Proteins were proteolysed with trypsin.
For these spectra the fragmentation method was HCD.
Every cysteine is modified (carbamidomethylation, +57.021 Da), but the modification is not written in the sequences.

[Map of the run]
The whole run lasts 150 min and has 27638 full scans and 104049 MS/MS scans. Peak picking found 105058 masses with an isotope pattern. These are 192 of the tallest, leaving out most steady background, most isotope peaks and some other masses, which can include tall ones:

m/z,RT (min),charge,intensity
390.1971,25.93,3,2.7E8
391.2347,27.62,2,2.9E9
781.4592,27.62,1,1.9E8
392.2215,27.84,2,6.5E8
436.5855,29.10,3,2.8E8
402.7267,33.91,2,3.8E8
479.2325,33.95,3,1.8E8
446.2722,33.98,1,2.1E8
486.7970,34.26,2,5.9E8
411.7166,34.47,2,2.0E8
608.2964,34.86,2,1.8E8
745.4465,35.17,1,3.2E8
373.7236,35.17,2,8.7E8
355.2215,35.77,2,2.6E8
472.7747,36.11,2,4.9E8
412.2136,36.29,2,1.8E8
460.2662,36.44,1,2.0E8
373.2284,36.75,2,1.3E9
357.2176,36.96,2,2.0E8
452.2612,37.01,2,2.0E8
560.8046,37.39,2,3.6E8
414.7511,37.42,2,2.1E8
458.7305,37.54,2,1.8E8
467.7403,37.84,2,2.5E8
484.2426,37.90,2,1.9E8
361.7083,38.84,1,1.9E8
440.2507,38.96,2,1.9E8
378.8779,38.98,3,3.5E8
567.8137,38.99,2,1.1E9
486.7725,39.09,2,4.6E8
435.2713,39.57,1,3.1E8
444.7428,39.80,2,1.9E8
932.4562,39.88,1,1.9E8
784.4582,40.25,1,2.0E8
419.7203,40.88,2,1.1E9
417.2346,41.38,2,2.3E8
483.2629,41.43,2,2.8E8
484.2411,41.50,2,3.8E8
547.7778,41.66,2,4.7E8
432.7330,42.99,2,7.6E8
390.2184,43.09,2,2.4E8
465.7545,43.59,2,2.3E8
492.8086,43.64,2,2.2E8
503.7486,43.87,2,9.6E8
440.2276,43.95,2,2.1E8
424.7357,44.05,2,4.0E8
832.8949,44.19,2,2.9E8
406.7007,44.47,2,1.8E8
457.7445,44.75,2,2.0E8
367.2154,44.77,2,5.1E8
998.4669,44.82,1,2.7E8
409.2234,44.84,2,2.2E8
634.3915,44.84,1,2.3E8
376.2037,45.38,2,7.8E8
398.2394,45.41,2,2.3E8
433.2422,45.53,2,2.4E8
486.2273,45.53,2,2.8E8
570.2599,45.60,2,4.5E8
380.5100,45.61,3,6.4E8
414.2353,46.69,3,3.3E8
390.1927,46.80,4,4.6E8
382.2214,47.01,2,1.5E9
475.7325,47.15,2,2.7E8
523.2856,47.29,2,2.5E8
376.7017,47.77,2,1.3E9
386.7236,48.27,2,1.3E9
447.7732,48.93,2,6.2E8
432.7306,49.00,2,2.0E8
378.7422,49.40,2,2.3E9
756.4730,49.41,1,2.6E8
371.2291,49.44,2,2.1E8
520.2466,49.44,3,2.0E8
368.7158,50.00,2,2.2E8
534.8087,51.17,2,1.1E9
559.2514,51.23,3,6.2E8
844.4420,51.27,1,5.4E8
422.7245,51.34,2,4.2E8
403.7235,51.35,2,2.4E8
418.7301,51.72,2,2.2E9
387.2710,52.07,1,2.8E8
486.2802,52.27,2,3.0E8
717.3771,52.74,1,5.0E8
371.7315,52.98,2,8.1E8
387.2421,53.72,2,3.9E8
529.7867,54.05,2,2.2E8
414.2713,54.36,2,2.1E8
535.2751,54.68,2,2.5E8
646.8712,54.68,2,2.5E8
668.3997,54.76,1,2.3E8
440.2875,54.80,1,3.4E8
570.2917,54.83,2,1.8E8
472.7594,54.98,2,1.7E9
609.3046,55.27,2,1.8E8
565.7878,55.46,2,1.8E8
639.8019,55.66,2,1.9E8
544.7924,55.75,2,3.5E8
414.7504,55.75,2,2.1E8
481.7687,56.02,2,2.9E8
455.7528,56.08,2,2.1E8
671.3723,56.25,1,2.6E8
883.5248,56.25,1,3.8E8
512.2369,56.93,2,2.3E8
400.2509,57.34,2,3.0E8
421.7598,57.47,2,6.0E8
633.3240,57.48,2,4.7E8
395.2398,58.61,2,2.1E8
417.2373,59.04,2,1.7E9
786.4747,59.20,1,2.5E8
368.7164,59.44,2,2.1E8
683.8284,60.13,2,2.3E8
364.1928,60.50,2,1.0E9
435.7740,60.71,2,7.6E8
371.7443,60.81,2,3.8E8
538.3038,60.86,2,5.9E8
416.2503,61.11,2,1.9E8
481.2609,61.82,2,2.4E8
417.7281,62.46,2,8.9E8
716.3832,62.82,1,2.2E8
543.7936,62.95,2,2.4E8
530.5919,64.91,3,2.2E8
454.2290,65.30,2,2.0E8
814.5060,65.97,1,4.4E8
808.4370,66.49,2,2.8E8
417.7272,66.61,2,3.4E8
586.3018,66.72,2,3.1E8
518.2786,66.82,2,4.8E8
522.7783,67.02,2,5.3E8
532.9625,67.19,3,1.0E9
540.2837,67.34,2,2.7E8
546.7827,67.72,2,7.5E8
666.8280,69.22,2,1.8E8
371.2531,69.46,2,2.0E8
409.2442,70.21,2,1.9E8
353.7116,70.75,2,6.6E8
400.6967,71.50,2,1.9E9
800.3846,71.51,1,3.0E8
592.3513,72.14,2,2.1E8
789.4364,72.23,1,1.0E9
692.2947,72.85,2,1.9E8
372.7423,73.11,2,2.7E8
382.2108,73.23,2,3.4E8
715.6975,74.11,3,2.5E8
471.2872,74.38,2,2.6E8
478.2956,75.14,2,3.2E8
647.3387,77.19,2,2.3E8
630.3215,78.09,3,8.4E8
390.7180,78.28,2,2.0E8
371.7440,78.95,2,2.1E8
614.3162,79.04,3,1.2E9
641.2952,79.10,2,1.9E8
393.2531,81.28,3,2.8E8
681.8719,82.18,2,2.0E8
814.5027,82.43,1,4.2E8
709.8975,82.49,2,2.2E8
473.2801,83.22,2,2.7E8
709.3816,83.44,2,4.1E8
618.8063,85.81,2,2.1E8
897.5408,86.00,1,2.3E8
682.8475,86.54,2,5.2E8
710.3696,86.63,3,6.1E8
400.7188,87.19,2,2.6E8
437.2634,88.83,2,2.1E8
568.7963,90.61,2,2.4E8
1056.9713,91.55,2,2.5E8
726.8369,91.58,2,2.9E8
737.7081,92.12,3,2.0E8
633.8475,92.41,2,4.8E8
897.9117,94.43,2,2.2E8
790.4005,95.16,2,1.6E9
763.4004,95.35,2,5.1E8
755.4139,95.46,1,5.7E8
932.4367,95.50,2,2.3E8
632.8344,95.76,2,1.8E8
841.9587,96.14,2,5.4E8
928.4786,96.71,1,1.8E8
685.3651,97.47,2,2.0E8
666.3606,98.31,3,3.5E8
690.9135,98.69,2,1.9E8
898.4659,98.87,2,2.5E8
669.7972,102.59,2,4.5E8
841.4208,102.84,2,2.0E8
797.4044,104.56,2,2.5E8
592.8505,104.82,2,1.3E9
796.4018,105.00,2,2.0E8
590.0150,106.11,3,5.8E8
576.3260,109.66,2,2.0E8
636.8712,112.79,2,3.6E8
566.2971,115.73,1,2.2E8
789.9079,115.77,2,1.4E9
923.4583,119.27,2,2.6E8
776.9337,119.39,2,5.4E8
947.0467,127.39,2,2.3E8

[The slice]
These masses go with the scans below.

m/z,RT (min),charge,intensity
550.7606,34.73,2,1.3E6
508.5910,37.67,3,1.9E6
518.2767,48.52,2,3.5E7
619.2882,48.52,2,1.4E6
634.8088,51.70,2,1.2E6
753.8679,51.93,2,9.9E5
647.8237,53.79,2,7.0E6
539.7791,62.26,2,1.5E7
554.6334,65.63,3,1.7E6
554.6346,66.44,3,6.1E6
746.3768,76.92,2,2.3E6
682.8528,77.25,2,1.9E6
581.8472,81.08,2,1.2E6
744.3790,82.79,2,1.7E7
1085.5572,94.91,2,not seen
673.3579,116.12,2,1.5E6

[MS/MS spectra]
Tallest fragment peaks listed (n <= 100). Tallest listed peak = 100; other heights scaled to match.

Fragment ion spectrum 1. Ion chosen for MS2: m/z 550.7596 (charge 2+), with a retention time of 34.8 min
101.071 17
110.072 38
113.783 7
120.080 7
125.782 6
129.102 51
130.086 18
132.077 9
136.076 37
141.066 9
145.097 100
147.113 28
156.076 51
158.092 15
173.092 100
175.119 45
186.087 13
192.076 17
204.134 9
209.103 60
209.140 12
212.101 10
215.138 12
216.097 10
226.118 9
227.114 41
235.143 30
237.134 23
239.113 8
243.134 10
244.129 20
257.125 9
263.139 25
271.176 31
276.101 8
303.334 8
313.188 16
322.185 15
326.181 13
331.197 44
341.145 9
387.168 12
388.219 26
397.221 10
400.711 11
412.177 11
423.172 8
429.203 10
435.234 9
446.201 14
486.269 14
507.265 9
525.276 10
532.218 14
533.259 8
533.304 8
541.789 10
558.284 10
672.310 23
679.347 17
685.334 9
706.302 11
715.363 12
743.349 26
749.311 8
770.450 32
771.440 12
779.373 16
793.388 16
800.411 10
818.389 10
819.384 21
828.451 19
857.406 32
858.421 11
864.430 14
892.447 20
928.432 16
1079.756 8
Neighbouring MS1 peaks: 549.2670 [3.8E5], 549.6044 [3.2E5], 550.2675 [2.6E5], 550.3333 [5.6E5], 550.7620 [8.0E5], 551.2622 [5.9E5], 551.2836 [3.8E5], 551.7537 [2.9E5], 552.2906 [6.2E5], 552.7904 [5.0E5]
Matched peaks:
y1	156.076
y2	227.114
y3	326.181
y4	397.221
y5	525.276
y5^2+	263.139
y6	672.310
y7	743.349
y9	928.432
b2	173.092
b3	244.129
b5	429.203
y2-H2O	209.103
y7-CH4SO	679.347
y8-CH4SO	793.388
y9-CH4SO	864.430
b3-H2O	226.118
b4-NH3	341.145
b5-NH3	412.177
a2	145.097
internal AAN	257.125
Imm-Q	101.071
Imm-H	110.072
Leading candidate: TAANAM[+15.9949]QAVAH (0.99)

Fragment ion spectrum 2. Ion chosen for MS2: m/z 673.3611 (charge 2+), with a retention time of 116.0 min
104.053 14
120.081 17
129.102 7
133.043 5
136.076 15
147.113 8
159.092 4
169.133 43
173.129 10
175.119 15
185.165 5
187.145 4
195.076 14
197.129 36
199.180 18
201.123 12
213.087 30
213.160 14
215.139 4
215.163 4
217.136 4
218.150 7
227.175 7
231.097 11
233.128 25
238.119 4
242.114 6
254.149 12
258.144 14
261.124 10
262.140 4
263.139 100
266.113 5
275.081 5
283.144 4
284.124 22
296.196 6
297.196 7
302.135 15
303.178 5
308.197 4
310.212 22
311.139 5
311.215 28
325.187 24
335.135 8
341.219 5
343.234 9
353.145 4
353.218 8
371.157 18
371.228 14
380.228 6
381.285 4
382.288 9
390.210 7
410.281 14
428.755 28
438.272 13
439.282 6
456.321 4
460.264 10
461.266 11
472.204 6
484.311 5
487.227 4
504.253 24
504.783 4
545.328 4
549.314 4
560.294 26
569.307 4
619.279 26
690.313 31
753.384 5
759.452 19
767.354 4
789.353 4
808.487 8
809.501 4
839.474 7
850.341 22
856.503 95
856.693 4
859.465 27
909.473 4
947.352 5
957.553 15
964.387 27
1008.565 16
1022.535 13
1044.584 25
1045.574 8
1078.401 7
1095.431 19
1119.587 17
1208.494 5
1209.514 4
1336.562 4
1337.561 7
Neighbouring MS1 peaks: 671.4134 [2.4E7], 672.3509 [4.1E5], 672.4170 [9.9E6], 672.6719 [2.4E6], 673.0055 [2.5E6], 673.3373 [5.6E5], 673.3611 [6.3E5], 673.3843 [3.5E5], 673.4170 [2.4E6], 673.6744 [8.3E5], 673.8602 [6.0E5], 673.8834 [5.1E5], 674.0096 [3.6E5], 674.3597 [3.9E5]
Matched peaks:
y1	175.119
y4	549.314
y6	759.452
y6^2+	380.228
y7	856.503
y7^2+	428.755
y8	957.553
y9	1044.584
b2	231.097
b3	302.135
y7-NH3	839.474
b2-H2O	213.087
b3-H2O	284.124
b4-H2O	371.157
b5-H2O	472.204
internal PPI	308.197
internal PIN	325.187
internal INL	341.219
internal PINL	438.272
Imm-F	120.081
Leading candidate: [+42.0106]-STASTPPINLFR (0.99)

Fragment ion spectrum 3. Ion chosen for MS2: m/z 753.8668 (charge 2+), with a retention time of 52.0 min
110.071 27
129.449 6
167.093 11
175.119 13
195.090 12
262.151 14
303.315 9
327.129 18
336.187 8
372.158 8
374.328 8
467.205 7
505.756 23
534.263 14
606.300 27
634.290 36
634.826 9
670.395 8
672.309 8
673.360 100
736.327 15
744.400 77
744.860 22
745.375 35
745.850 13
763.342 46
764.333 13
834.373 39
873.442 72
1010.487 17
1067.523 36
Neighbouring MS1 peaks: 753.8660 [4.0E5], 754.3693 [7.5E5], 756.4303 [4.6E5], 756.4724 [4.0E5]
Matched peaks:
y1	175.119
y2	262.151
y6	673.360
y7	744.400
y8	873.442
y9	1010.487
y9^2+	505.756
y10	1067.523
y10^2+	534.263
b3	327.129
b6	634.290
b7	763.342
b8	834.373
a6	606.300
precursor-H2O^2+	744.860
Imm-H	110.071
Leading candidate: [-17.0265]-QQSLGHEAPTNVSR (0.99)

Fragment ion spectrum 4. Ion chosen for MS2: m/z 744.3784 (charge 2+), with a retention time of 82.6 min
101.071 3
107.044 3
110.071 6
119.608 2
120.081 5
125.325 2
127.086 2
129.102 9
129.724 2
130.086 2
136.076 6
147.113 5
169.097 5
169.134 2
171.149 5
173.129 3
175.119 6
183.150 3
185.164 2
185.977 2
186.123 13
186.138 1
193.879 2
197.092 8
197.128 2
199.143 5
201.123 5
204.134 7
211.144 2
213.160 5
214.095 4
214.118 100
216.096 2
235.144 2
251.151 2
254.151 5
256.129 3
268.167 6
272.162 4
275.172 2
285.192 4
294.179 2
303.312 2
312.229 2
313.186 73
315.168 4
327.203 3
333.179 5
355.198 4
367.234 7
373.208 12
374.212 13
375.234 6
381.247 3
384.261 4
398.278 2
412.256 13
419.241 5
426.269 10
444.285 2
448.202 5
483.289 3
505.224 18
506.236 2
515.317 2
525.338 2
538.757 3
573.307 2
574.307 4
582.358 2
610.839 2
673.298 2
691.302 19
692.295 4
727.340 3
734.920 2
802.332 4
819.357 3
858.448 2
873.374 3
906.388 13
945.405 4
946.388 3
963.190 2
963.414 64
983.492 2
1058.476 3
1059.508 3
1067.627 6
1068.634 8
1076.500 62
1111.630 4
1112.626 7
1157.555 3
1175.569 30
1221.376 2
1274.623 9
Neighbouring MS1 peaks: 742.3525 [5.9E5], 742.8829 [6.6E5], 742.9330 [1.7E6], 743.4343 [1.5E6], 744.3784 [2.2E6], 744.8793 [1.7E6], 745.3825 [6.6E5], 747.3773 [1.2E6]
Matched peaks:
y1	147.113
y2	204.134
y3	333.179
y4	448.202
y5	505.224
y6	691.302
y7	819.357
y8	906.388
y9	963.414
y10	1076.500
y10^2+	538.757
y11	1175.569
y12	1274.623
b2	214.118
b3	313.186
b4	412.256
b5	525.338
b6	582.358
y1-H2O	129.102
y1-NH3	130.086
y3-H2O	315.168
y6-H2O	673.298
y7-NH3	802.332
y9-H2O	945.405
y9-NH3	946.388
y10-H2O	1058.476
y11-H2O	1157.555
b2-NH3	197.092
a2	186.123
a3	285.192
a4	384.261
internal VV-CO	171.149
internal VL-CO	185.164
internal VV	199.143
internal VL	213.160
internal SQ	216.096
internal VVL	312.229
internal NVVL	426.269
Imm-Q	101.071
Leading candidate: VNVVLGSQWGDEGK (0.99)

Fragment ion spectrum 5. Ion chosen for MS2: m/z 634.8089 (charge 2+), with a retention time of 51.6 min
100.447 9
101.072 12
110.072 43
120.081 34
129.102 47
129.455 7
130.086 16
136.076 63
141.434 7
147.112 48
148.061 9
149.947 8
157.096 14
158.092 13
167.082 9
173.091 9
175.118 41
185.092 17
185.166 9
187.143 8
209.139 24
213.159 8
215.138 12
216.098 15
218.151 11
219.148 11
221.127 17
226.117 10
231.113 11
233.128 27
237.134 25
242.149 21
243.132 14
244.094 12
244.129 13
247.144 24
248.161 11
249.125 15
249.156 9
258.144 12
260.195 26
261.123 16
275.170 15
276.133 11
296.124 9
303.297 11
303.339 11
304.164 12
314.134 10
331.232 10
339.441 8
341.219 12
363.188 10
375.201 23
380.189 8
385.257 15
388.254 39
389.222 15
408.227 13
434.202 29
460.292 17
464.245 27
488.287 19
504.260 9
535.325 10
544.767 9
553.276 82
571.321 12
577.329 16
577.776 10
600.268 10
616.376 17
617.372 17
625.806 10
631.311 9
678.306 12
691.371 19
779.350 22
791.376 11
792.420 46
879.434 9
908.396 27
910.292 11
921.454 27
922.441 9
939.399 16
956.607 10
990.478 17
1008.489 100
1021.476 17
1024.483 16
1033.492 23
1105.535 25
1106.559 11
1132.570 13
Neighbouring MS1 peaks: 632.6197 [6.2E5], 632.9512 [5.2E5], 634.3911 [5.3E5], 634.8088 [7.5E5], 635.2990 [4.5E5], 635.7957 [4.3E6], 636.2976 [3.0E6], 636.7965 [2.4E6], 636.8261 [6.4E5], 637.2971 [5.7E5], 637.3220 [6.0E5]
Matched peaks:
y1	175.118
y4	464.245
y5	577.329
y6	691.371
y7	792.420
y8	921.454
y9	1008.489
y10^2+	553.276
b2	261.123
y1-NH3	158.092
y9-H2O	990.478
y10-NH3^2+	544.767
a2	233.128
precursor-H2O^2+	625.806
internal PSE-H2O	296.124
internal PSE	314.134
Imm-Y	136.076
Leading candidate: YPSETNLTTSR (0.99)
Likely also present: FTLETNSESNK/2 at m/z 635.30, with y1 147.112, b2 249.125, y6 678.306, y7 779.350, y8 908.396, y9 1021.476

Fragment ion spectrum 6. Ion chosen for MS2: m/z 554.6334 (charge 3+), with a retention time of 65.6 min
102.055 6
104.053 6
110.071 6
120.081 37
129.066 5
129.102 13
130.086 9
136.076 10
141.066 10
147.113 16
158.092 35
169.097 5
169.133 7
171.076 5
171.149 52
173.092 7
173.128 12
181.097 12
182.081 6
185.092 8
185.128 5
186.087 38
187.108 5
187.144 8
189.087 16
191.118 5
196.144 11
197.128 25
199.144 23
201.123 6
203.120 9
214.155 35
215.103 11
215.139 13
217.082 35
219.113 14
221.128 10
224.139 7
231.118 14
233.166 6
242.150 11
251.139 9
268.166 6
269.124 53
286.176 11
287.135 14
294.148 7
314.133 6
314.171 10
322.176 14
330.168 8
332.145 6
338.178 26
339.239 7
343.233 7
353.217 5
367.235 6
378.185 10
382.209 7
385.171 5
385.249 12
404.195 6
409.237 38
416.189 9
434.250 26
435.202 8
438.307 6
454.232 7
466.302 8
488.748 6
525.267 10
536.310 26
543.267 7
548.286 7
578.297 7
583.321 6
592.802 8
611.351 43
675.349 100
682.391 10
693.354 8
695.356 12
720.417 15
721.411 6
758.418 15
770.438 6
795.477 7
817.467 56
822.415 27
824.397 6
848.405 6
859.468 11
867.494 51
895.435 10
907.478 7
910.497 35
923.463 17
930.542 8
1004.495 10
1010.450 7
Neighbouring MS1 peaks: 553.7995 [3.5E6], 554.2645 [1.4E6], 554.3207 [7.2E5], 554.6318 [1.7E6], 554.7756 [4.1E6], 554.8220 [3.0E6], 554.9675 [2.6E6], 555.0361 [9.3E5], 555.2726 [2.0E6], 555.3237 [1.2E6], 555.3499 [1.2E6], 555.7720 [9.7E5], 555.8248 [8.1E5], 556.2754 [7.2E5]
Matched peaks:
y3	385.249
y6	720.417
y7	817.467
y7^2+	409.237
y8	930.542
b2	217.082
b3	330.168
y1-NH3	158.092
a2	189.087
Imm-E	102.055
Imm-H	110.071
Leading candidate: SEIATTELPPTHPIR (0.65)

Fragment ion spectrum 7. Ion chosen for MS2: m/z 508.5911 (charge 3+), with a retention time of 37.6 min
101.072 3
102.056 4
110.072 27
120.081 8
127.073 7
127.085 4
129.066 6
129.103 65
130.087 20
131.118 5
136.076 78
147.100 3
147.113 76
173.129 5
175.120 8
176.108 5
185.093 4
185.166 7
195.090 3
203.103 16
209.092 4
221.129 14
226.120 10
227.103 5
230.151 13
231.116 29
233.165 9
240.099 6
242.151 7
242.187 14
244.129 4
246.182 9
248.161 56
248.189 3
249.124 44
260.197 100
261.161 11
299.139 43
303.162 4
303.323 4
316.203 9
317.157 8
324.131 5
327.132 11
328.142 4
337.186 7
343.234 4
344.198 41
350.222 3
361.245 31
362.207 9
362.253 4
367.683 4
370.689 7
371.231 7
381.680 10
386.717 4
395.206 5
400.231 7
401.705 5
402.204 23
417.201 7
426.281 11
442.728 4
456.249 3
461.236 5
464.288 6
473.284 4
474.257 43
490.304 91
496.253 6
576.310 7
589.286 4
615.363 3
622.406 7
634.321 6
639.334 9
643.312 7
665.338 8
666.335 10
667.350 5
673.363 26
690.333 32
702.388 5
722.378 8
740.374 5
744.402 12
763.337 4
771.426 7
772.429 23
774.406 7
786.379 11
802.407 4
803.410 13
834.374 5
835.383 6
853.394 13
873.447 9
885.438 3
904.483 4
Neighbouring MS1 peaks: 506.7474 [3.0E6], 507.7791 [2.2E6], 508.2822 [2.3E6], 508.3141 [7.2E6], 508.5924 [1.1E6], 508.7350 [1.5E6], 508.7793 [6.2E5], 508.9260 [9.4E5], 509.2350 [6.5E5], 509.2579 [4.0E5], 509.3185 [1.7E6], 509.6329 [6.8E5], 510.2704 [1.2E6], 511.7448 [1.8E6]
Relative to scan 3, this peptide measures about 17.03 Da heavier. Shared peaks include scan 3's y1, y6, y7 and y8.
Matched peaks:
y1	175.120
y5	576.310
y6	673.363
y6^2+	337.186
y7	744.402
y8	873.447
y12^2+	634.321
y3-NH3	344.198
b2-NH3	240.099
b3-NH3	327.132
b5-H2O	496.253
b6-H2O^2+	317.157
b7-NH3	763.337
b7-H2O^2+	381.680
b8-NH3	834.374
b8-H2O^2+	417.201
a1	101.072
Imm-E	102.056
Imm-H	110.072
Leading candidate: QQSLGHEAPTNVSR (0.90)
Likely also present: RGVLPVTTSSKPQR/3 at m/z 509.30, with y3 400.231, b4 426.281, y5 615.363, b6 622.406, y6 702.388, y8 904.483

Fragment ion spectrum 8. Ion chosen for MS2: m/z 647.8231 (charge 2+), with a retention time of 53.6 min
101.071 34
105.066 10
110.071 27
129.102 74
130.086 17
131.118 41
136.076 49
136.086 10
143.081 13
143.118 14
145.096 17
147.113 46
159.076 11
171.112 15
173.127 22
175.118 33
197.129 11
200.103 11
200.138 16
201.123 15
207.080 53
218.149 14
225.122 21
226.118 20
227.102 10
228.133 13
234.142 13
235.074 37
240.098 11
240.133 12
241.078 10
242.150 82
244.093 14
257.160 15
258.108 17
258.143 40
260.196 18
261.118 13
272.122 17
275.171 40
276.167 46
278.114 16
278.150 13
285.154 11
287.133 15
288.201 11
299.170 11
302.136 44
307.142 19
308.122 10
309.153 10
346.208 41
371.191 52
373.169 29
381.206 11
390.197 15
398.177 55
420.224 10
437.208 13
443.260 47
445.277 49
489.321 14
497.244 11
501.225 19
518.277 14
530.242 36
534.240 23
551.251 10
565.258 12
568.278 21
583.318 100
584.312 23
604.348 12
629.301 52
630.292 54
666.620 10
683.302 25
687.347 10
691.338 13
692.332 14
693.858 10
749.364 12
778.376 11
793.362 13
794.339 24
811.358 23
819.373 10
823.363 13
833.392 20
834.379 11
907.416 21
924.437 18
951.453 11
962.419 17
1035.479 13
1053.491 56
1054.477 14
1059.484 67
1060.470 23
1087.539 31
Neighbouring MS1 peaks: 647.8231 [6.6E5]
Matched peaks:
y2	261.118
y3	398.177
y4	497.244
y5	568.278
y6	683.302
y7	811.358
y8	924.437
y9	1053.491
b2	242.150
b3	371.191
y2-NH3	244.093
y5-NH3	551.251
y7-H2O	793.362
y7-NH3	794.339
y8-NH3	907.416
y9-H2O	1035.479
b2-NH3	225.122
Imm-Q	101.071
Imm-H	110.071
Leading candidate: IQEIQDAVHNQ (0.99)

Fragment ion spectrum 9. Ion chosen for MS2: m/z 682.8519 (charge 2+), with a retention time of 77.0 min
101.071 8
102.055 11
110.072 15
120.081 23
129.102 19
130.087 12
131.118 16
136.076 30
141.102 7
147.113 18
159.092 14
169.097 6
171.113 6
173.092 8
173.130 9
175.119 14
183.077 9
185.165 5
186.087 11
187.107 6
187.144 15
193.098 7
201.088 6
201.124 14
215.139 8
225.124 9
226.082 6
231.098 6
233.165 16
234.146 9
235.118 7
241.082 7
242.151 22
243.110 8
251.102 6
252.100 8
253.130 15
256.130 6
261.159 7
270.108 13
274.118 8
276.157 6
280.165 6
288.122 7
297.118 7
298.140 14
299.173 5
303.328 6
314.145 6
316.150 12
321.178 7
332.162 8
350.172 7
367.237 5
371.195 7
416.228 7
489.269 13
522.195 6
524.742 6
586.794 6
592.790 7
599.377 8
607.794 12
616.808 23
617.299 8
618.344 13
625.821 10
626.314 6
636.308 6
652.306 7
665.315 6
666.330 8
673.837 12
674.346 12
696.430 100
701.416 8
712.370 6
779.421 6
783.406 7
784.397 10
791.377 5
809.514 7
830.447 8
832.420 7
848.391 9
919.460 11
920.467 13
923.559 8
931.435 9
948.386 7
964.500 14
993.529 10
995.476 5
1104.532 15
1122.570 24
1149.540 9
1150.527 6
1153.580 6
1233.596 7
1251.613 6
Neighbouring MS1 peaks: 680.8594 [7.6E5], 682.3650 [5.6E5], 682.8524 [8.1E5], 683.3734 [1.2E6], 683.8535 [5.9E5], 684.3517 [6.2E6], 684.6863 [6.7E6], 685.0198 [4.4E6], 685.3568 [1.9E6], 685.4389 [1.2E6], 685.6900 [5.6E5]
Matched peaks:
y1	147.113
y2	276.157
y4	489.269
y6	701.416
y8	993.529
y9	1122.570
y10^2+	625.821
b2	242.151
b3	371.195
y1-H2O	129.102
y1-NH3	130.087
y10-NH3	1233.596
y10-H2O^2+	616.808
y10-NH3^2+	617.299
b2-NH3	225.124
Imm-Q	101.071
Imm-E	102.055
Imm-Y	136.076
Leading candidate: IQEYELVNVEK at M+1 (0.90)

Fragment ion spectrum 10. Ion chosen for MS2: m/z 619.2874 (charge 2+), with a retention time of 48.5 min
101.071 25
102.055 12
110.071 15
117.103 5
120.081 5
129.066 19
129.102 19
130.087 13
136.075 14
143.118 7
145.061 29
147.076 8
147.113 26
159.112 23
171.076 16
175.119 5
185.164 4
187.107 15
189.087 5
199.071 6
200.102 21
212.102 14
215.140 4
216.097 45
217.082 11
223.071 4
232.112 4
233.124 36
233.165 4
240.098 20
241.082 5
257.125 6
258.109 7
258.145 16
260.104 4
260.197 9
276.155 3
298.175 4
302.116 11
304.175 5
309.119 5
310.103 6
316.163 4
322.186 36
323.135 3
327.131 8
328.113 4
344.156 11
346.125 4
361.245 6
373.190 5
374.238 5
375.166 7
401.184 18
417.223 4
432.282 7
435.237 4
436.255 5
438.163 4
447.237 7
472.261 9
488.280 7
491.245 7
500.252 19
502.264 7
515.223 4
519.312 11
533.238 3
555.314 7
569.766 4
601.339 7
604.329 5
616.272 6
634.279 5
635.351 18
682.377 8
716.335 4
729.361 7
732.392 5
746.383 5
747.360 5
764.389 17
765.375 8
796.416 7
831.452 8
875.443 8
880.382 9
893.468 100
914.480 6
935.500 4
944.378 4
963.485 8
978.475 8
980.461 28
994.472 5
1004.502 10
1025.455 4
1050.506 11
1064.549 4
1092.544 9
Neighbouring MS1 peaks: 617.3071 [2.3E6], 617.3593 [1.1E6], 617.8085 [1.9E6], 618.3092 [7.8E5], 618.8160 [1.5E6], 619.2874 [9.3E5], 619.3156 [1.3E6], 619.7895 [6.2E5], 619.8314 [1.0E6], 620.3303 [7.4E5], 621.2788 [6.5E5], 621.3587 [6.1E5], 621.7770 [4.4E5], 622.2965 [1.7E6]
Matched peaks:
y1	147.113
y2	260.197
y3	374.238
y4	488.280
y5	635.351
y6	764.389
y8	980.461
b2	258.109
y1-H2O	129.102
y1-NH3	130.087
y6-H2O	746.383
y6-NH3	747.360
b2-H2O	240.098
b2-NH3	241.082
b3-H2O	327.131
b3-NH3	328.113
a1	102.055
Imm-Q	101.071
Imm-F	120.081
Leading candidate: EQSEEFNNIK (0.99)
Likely also present: SGAQPNYSATLK/2 at m/z 618.81, with b2 145.061, b3 216.097, b4 344.156, y3 361.245, y4 432.282, y5 519.312, y6 682.377, y7 796.416, y8 893.468

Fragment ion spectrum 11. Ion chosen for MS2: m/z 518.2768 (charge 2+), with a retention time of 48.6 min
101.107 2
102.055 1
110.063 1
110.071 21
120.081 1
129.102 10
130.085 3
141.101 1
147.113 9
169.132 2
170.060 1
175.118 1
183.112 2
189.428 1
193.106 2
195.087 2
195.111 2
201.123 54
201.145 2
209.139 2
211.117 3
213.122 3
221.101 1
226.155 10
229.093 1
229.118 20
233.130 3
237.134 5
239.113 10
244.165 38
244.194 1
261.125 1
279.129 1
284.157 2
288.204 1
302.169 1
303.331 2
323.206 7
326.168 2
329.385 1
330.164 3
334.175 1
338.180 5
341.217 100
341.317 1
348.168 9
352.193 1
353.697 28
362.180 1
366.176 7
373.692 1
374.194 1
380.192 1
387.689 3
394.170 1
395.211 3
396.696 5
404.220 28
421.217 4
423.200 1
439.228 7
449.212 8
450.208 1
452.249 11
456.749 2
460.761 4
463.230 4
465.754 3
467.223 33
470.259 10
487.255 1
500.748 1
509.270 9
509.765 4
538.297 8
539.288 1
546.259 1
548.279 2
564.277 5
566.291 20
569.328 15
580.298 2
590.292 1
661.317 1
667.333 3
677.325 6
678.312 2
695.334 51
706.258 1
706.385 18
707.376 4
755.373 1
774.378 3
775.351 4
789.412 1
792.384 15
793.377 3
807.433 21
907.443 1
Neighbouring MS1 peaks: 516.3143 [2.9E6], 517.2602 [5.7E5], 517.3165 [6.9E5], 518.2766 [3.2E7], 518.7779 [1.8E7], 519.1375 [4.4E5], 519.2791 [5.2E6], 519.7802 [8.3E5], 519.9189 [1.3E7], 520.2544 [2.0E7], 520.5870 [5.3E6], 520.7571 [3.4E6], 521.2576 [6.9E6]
Matched peaks:
y1	147.113
y2	244.165
y3	341.217
y4	470.259
y5	569.328
y6	706.385
y6^2+	353.697
y7	807.433
y7^2+	404.220
y8^2+	460.761
b2	229.118
b3	330.164
b4	467.223
b5	566.291
b6	695.334
b6^2+	348.168
b7	792.384
b7^2+	396.696
y1-H2O	129.102
y1-NH3	130.085
y2-H2O	226.155
y3-H2O	323.206
y4-H2O	452.249
y7-H2O^2+	395.211
b4-H2O	449.212
b5-H2O	548.279
b6-H2O	677.325
b7-H2O	774.378
b7-H2O^2+	387.689
a2	201.123
a3	302.169
a4	439.228
a5	538.297
precursor-H2O^2+	509.270
precursor-NH3^2+	509.765
internal PP	195.111
internal HV-CO	209.139
internal TH-CO	211.117
internal TH-H2O	221.101
internal HV	237.134
internal TH	239.113
internal VEP	326.168
internal THV	338.180
internal HVE	366.176
internal HVEP	463.230
Imm-K	101.107
Imm-E	102.055
Imm-H	110.071
Leading candidate: DLTHVEPPK (0.99)

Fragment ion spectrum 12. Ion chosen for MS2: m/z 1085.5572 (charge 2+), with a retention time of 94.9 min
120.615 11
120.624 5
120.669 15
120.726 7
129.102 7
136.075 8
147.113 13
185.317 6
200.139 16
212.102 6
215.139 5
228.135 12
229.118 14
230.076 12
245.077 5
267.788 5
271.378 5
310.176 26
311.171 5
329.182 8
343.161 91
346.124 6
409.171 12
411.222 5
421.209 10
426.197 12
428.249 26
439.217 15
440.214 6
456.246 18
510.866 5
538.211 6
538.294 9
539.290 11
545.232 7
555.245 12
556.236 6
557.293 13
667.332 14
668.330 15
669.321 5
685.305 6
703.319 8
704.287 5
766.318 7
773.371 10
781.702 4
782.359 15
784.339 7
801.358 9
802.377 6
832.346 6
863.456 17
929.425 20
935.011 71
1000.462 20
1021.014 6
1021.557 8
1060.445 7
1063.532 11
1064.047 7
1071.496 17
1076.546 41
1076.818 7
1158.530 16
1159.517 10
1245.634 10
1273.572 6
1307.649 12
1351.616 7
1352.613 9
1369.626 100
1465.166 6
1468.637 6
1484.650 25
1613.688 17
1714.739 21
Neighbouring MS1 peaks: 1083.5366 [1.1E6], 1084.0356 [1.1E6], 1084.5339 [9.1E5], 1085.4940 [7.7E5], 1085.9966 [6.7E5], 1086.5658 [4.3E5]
Matched peaks: no assignments
Leading candidate: unidentified

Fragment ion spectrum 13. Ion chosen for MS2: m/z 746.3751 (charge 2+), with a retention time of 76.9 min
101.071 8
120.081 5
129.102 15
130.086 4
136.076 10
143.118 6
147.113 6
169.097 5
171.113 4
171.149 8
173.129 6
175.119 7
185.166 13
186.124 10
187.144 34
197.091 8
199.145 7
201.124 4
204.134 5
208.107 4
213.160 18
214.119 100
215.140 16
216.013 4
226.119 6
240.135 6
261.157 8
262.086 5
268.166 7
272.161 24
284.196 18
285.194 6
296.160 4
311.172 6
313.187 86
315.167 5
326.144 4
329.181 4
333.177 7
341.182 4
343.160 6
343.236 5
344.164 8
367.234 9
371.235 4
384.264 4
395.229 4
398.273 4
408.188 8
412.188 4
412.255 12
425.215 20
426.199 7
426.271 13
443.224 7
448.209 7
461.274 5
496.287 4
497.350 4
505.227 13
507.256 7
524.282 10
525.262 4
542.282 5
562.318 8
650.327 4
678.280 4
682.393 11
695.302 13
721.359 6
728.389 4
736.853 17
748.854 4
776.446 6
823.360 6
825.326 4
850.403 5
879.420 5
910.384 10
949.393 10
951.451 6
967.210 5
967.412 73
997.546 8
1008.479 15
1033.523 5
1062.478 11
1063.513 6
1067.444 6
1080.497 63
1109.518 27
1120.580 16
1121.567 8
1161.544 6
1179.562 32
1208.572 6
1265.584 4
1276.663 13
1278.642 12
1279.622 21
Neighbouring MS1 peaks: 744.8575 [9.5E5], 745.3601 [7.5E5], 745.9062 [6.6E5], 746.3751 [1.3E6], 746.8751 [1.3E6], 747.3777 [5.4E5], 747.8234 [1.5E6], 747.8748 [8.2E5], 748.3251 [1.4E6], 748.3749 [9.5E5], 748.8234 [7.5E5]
Against scan 4, the neutral mass is about 3.99 Da heavier. Shared peaks include that scan's b2, b3, b4, y1, y2, y3, y4 and y5. Moved by the same mass: that scan's y6 to 695.302, y7 to 823.360, y8 to 910.384, y9 to 967.412, y10 to 1080.497.
Matched peaks:
y1	147.113
y2	204.134
y3	333.177
y4	448.209
y5	505.227
y6	695.302
y7	823.360
y7^2+	412.188
y8	910.384
y9	967.412
y10	1080.497
y11	1179.562
y12	1278.642
b2	214.119
b3	313.187
b4	412.255
y1-H2O	129.102
y1-NH3	130.086
y3-H2O	315.167
y6-NH3	678.280
y9-H2O	949.393
y10-H2O	1062.478
y11-H2O	1161.544
b2-NH3	197.091
b3-NH3	296.160
b4-NH3	395.229
a2	186.124
a3	285.194
a4	384.264
internal LG-CO	143.118
internal LG	171.113
internal VV-CO	171.149
internal VL-CO	185.166
internal VV	199.145
internal VL	213.160
internal NVVL	426.271
Imm-Q	101.071
Leading candidate: VNVVLGSQW[+3.9949]GDEGK (0.90)

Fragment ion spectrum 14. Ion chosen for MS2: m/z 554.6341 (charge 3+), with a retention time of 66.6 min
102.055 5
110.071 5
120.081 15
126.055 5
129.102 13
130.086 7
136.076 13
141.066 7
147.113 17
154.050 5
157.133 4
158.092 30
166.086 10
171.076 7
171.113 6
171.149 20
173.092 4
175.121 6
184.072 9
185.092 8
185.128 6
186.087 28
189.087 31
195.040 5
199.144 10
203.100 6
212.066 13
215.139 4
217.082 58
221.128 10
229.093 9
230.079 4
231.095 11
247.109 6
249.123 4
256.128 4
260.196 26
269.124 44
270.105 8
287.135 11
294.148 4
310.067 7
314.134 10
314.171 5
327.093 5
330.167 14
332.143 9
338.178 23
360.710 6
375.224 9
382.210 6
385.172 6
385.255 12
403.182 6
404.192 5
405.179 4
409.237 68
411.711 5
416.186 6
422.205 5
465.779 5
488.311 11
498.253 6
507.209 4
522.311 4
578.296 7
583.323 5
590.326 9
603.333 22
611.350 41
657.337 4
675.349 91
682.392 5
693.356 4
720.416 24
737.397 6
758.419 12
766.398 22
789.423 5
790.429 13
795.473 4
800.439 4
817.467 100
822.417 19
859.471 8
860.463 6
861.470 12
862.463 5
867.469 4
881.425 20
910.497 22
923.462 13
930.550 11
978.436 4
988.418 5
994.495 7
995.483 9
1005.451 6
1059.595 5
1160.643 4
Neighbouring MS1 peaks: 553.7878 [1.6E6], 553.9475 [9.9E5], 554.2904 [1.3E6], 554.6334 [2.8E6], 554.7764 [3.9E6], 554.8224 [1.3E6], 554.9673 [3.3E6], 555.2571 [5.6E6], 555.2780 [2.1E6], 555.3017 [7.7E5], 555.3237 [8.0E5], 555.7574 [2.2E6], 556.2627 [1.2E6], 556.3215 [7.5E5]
Matched peaks:
y1	175.121
y3	385.255
y4	522.311
y6	720.416
y6^2+	360.710
y7	817.467
y7^2+	409.237
y8	930.550
y8^2+	465.779
y9	1059.595
y10	1160.643
b2	217.082
b3	330.167
y1-NH3	158.092
y7-NH3	800.439
a2	189.087
internal TTE-H2O	314.134
internal EIA	314.171
internal TTE	332.143
internal ATTE	403.182
Imm-E	102.055
Imm-H	110.071
Leading candidate: SEIATTELPPTHPIR (0.99)

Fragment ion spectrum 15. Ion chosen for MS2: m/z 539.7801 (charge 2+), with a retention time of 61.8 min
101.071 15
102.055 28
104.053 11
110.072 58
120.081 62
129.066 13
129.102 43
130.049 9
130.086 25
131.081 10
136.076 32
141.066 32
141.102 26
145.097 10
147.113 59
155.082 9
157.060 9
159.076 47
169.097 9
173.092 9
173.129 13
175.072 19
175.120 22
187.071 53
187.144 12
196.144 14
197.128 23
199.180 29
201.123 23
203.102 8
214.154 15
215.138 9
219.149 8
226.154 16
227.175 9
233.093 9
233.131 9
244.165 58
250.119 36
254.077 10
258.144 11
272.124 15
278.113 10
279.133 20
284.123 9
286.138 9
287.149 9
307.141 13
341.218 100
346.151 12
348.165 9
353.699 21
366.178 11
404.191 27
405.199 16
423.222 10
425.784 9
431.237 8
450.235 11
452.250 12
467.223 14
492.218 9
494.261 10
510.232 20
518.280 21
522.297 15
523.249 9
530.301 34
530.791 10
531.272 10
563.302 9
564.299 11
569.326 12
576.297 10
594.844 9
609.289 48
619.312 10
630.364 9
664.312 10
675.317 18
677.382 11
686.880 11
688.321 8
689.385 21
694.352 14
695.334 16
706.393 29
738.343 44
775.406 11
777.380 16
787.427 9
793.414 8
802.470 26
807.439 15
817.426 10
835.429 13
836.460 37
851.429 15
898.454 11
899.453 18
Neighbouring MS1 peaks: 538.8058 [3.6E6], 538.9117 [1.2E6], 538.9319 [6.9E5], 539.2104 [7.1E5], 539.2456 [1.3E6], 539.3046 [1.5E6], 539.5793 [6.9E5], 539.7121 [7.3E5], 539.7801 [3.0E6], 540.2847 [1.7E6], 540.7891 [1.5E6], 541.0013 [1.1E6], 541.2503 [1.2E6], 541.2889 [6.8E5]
Relative to scan 11, this peptide measures about 43.01 Da heavier. Recurring here: that scan's y1, y2, y3, y5, y6, y6^2+ and y7. Shifted by that mass: that scan's b2 to 272.124, b4 to 510.232, b5 to 609.289, b6 to 738.343.
Matched peaks:
y1	147.113
y2	244.165
y3	341.218
y5	569.326
y6	706.393
y6^2+	353.699
y7	807.439
b2	272.124
b4	510.232
b5	609.289
b6	738.343
y1-H2O	129.102
y1-NH3	130.086
y2-H2O	226.154
y4-H2O	452.250
b4-H2O	492.218
precursor-NH3^2+	531.272
internal HVE-H2O	348.165
internal HVE	366.178
internal VEPP	423.222
internal THVE	467.223
Imm-E	102.055
Imm-H	110.072
Leading candidate: [+43.0058]-DLTHVEPPK (0.80)

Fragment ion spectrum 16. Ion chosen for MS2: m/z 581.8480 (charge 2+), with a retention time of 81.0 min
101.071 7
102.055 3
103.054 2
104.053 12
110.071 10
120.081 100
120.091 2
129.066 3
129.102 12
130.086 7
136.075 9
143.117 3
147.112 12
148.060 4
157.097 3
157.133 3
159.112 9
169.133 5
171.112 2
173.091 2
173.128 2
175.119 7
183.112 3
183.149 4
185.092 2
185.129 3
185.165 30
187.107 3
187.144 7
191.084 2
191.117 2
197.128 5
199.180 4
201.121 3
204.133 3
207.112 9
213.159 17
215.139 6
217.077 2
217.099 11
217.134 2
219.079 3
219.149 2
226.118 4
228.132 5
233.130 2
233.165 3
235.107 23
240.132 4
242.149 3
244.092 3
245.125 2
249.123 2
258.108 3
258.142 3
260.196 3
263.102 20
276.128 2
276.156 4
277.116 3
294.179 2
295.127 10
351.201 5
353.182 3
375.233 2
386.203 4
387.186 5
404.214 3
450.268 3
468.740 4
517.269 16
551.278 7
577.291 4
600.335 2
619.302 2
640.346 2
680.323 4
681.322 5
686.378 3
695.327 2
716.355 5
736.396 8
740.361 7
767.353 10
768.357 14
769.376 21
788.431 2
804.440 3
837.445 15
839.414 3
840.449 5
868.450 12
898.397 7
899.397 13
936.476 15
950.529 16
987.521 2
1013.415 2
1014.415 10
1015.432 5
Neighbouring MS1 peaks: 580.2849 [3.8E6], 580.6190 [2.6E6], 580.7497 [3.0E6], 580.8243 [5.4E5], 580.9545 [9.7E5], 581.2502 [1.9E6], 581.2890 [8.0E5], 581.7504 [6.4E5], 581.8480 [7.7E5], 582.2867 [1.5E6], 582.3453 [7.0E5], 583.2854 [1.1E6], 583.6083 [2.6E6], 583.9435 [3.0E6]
Matched peaks:
y1	147.112
y2	204.133
y3	351.201
y4	450.268
y7	736.396
y8	837.445
y9	950.529
b2	213.159
y1-H2O	129.102
y1-NH3	130.086
y2-NH3	187.107
a2	185.165
internal GTQV	386.203
Imm-Q	101.071
Imm-F	120.081
Leading candidate: VIITGTQVFGK (0.99)

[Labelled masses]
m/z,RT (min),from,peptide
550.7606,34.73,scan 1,TAANAM[+15.9949]QAVAH
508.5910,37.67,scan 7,QQSLGHEAPTNVSR
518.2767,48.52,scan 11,DLTHVEPPK
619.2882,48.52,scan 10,EQSEEFNNIK
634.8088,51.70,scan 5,YPSETNLTTSR
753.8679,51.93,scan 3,[-17.0265]-QQSLGHEAPTNVSR
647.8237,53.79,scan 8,IQEIQDAVHNQ
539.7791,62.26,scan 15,[+43.0058]-DLTHVEPPK (uncertain)
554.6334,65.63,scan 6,SEIATTELPPTHPIR (uncertain)
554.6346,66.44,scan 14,SEIATTELPPTHPIR
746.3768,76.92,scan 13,VNVVLGSQW[+3.9949]GDEGK
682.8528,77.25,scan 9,IQEYELVNVEK at M+1
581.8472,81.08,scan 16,VIITGTQVFGK
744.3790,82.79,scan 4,VNVVLGSQWGDEGK
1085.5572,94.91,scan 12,unlabelled
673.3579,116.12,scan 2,[+42.0106]-STASTPPINLFR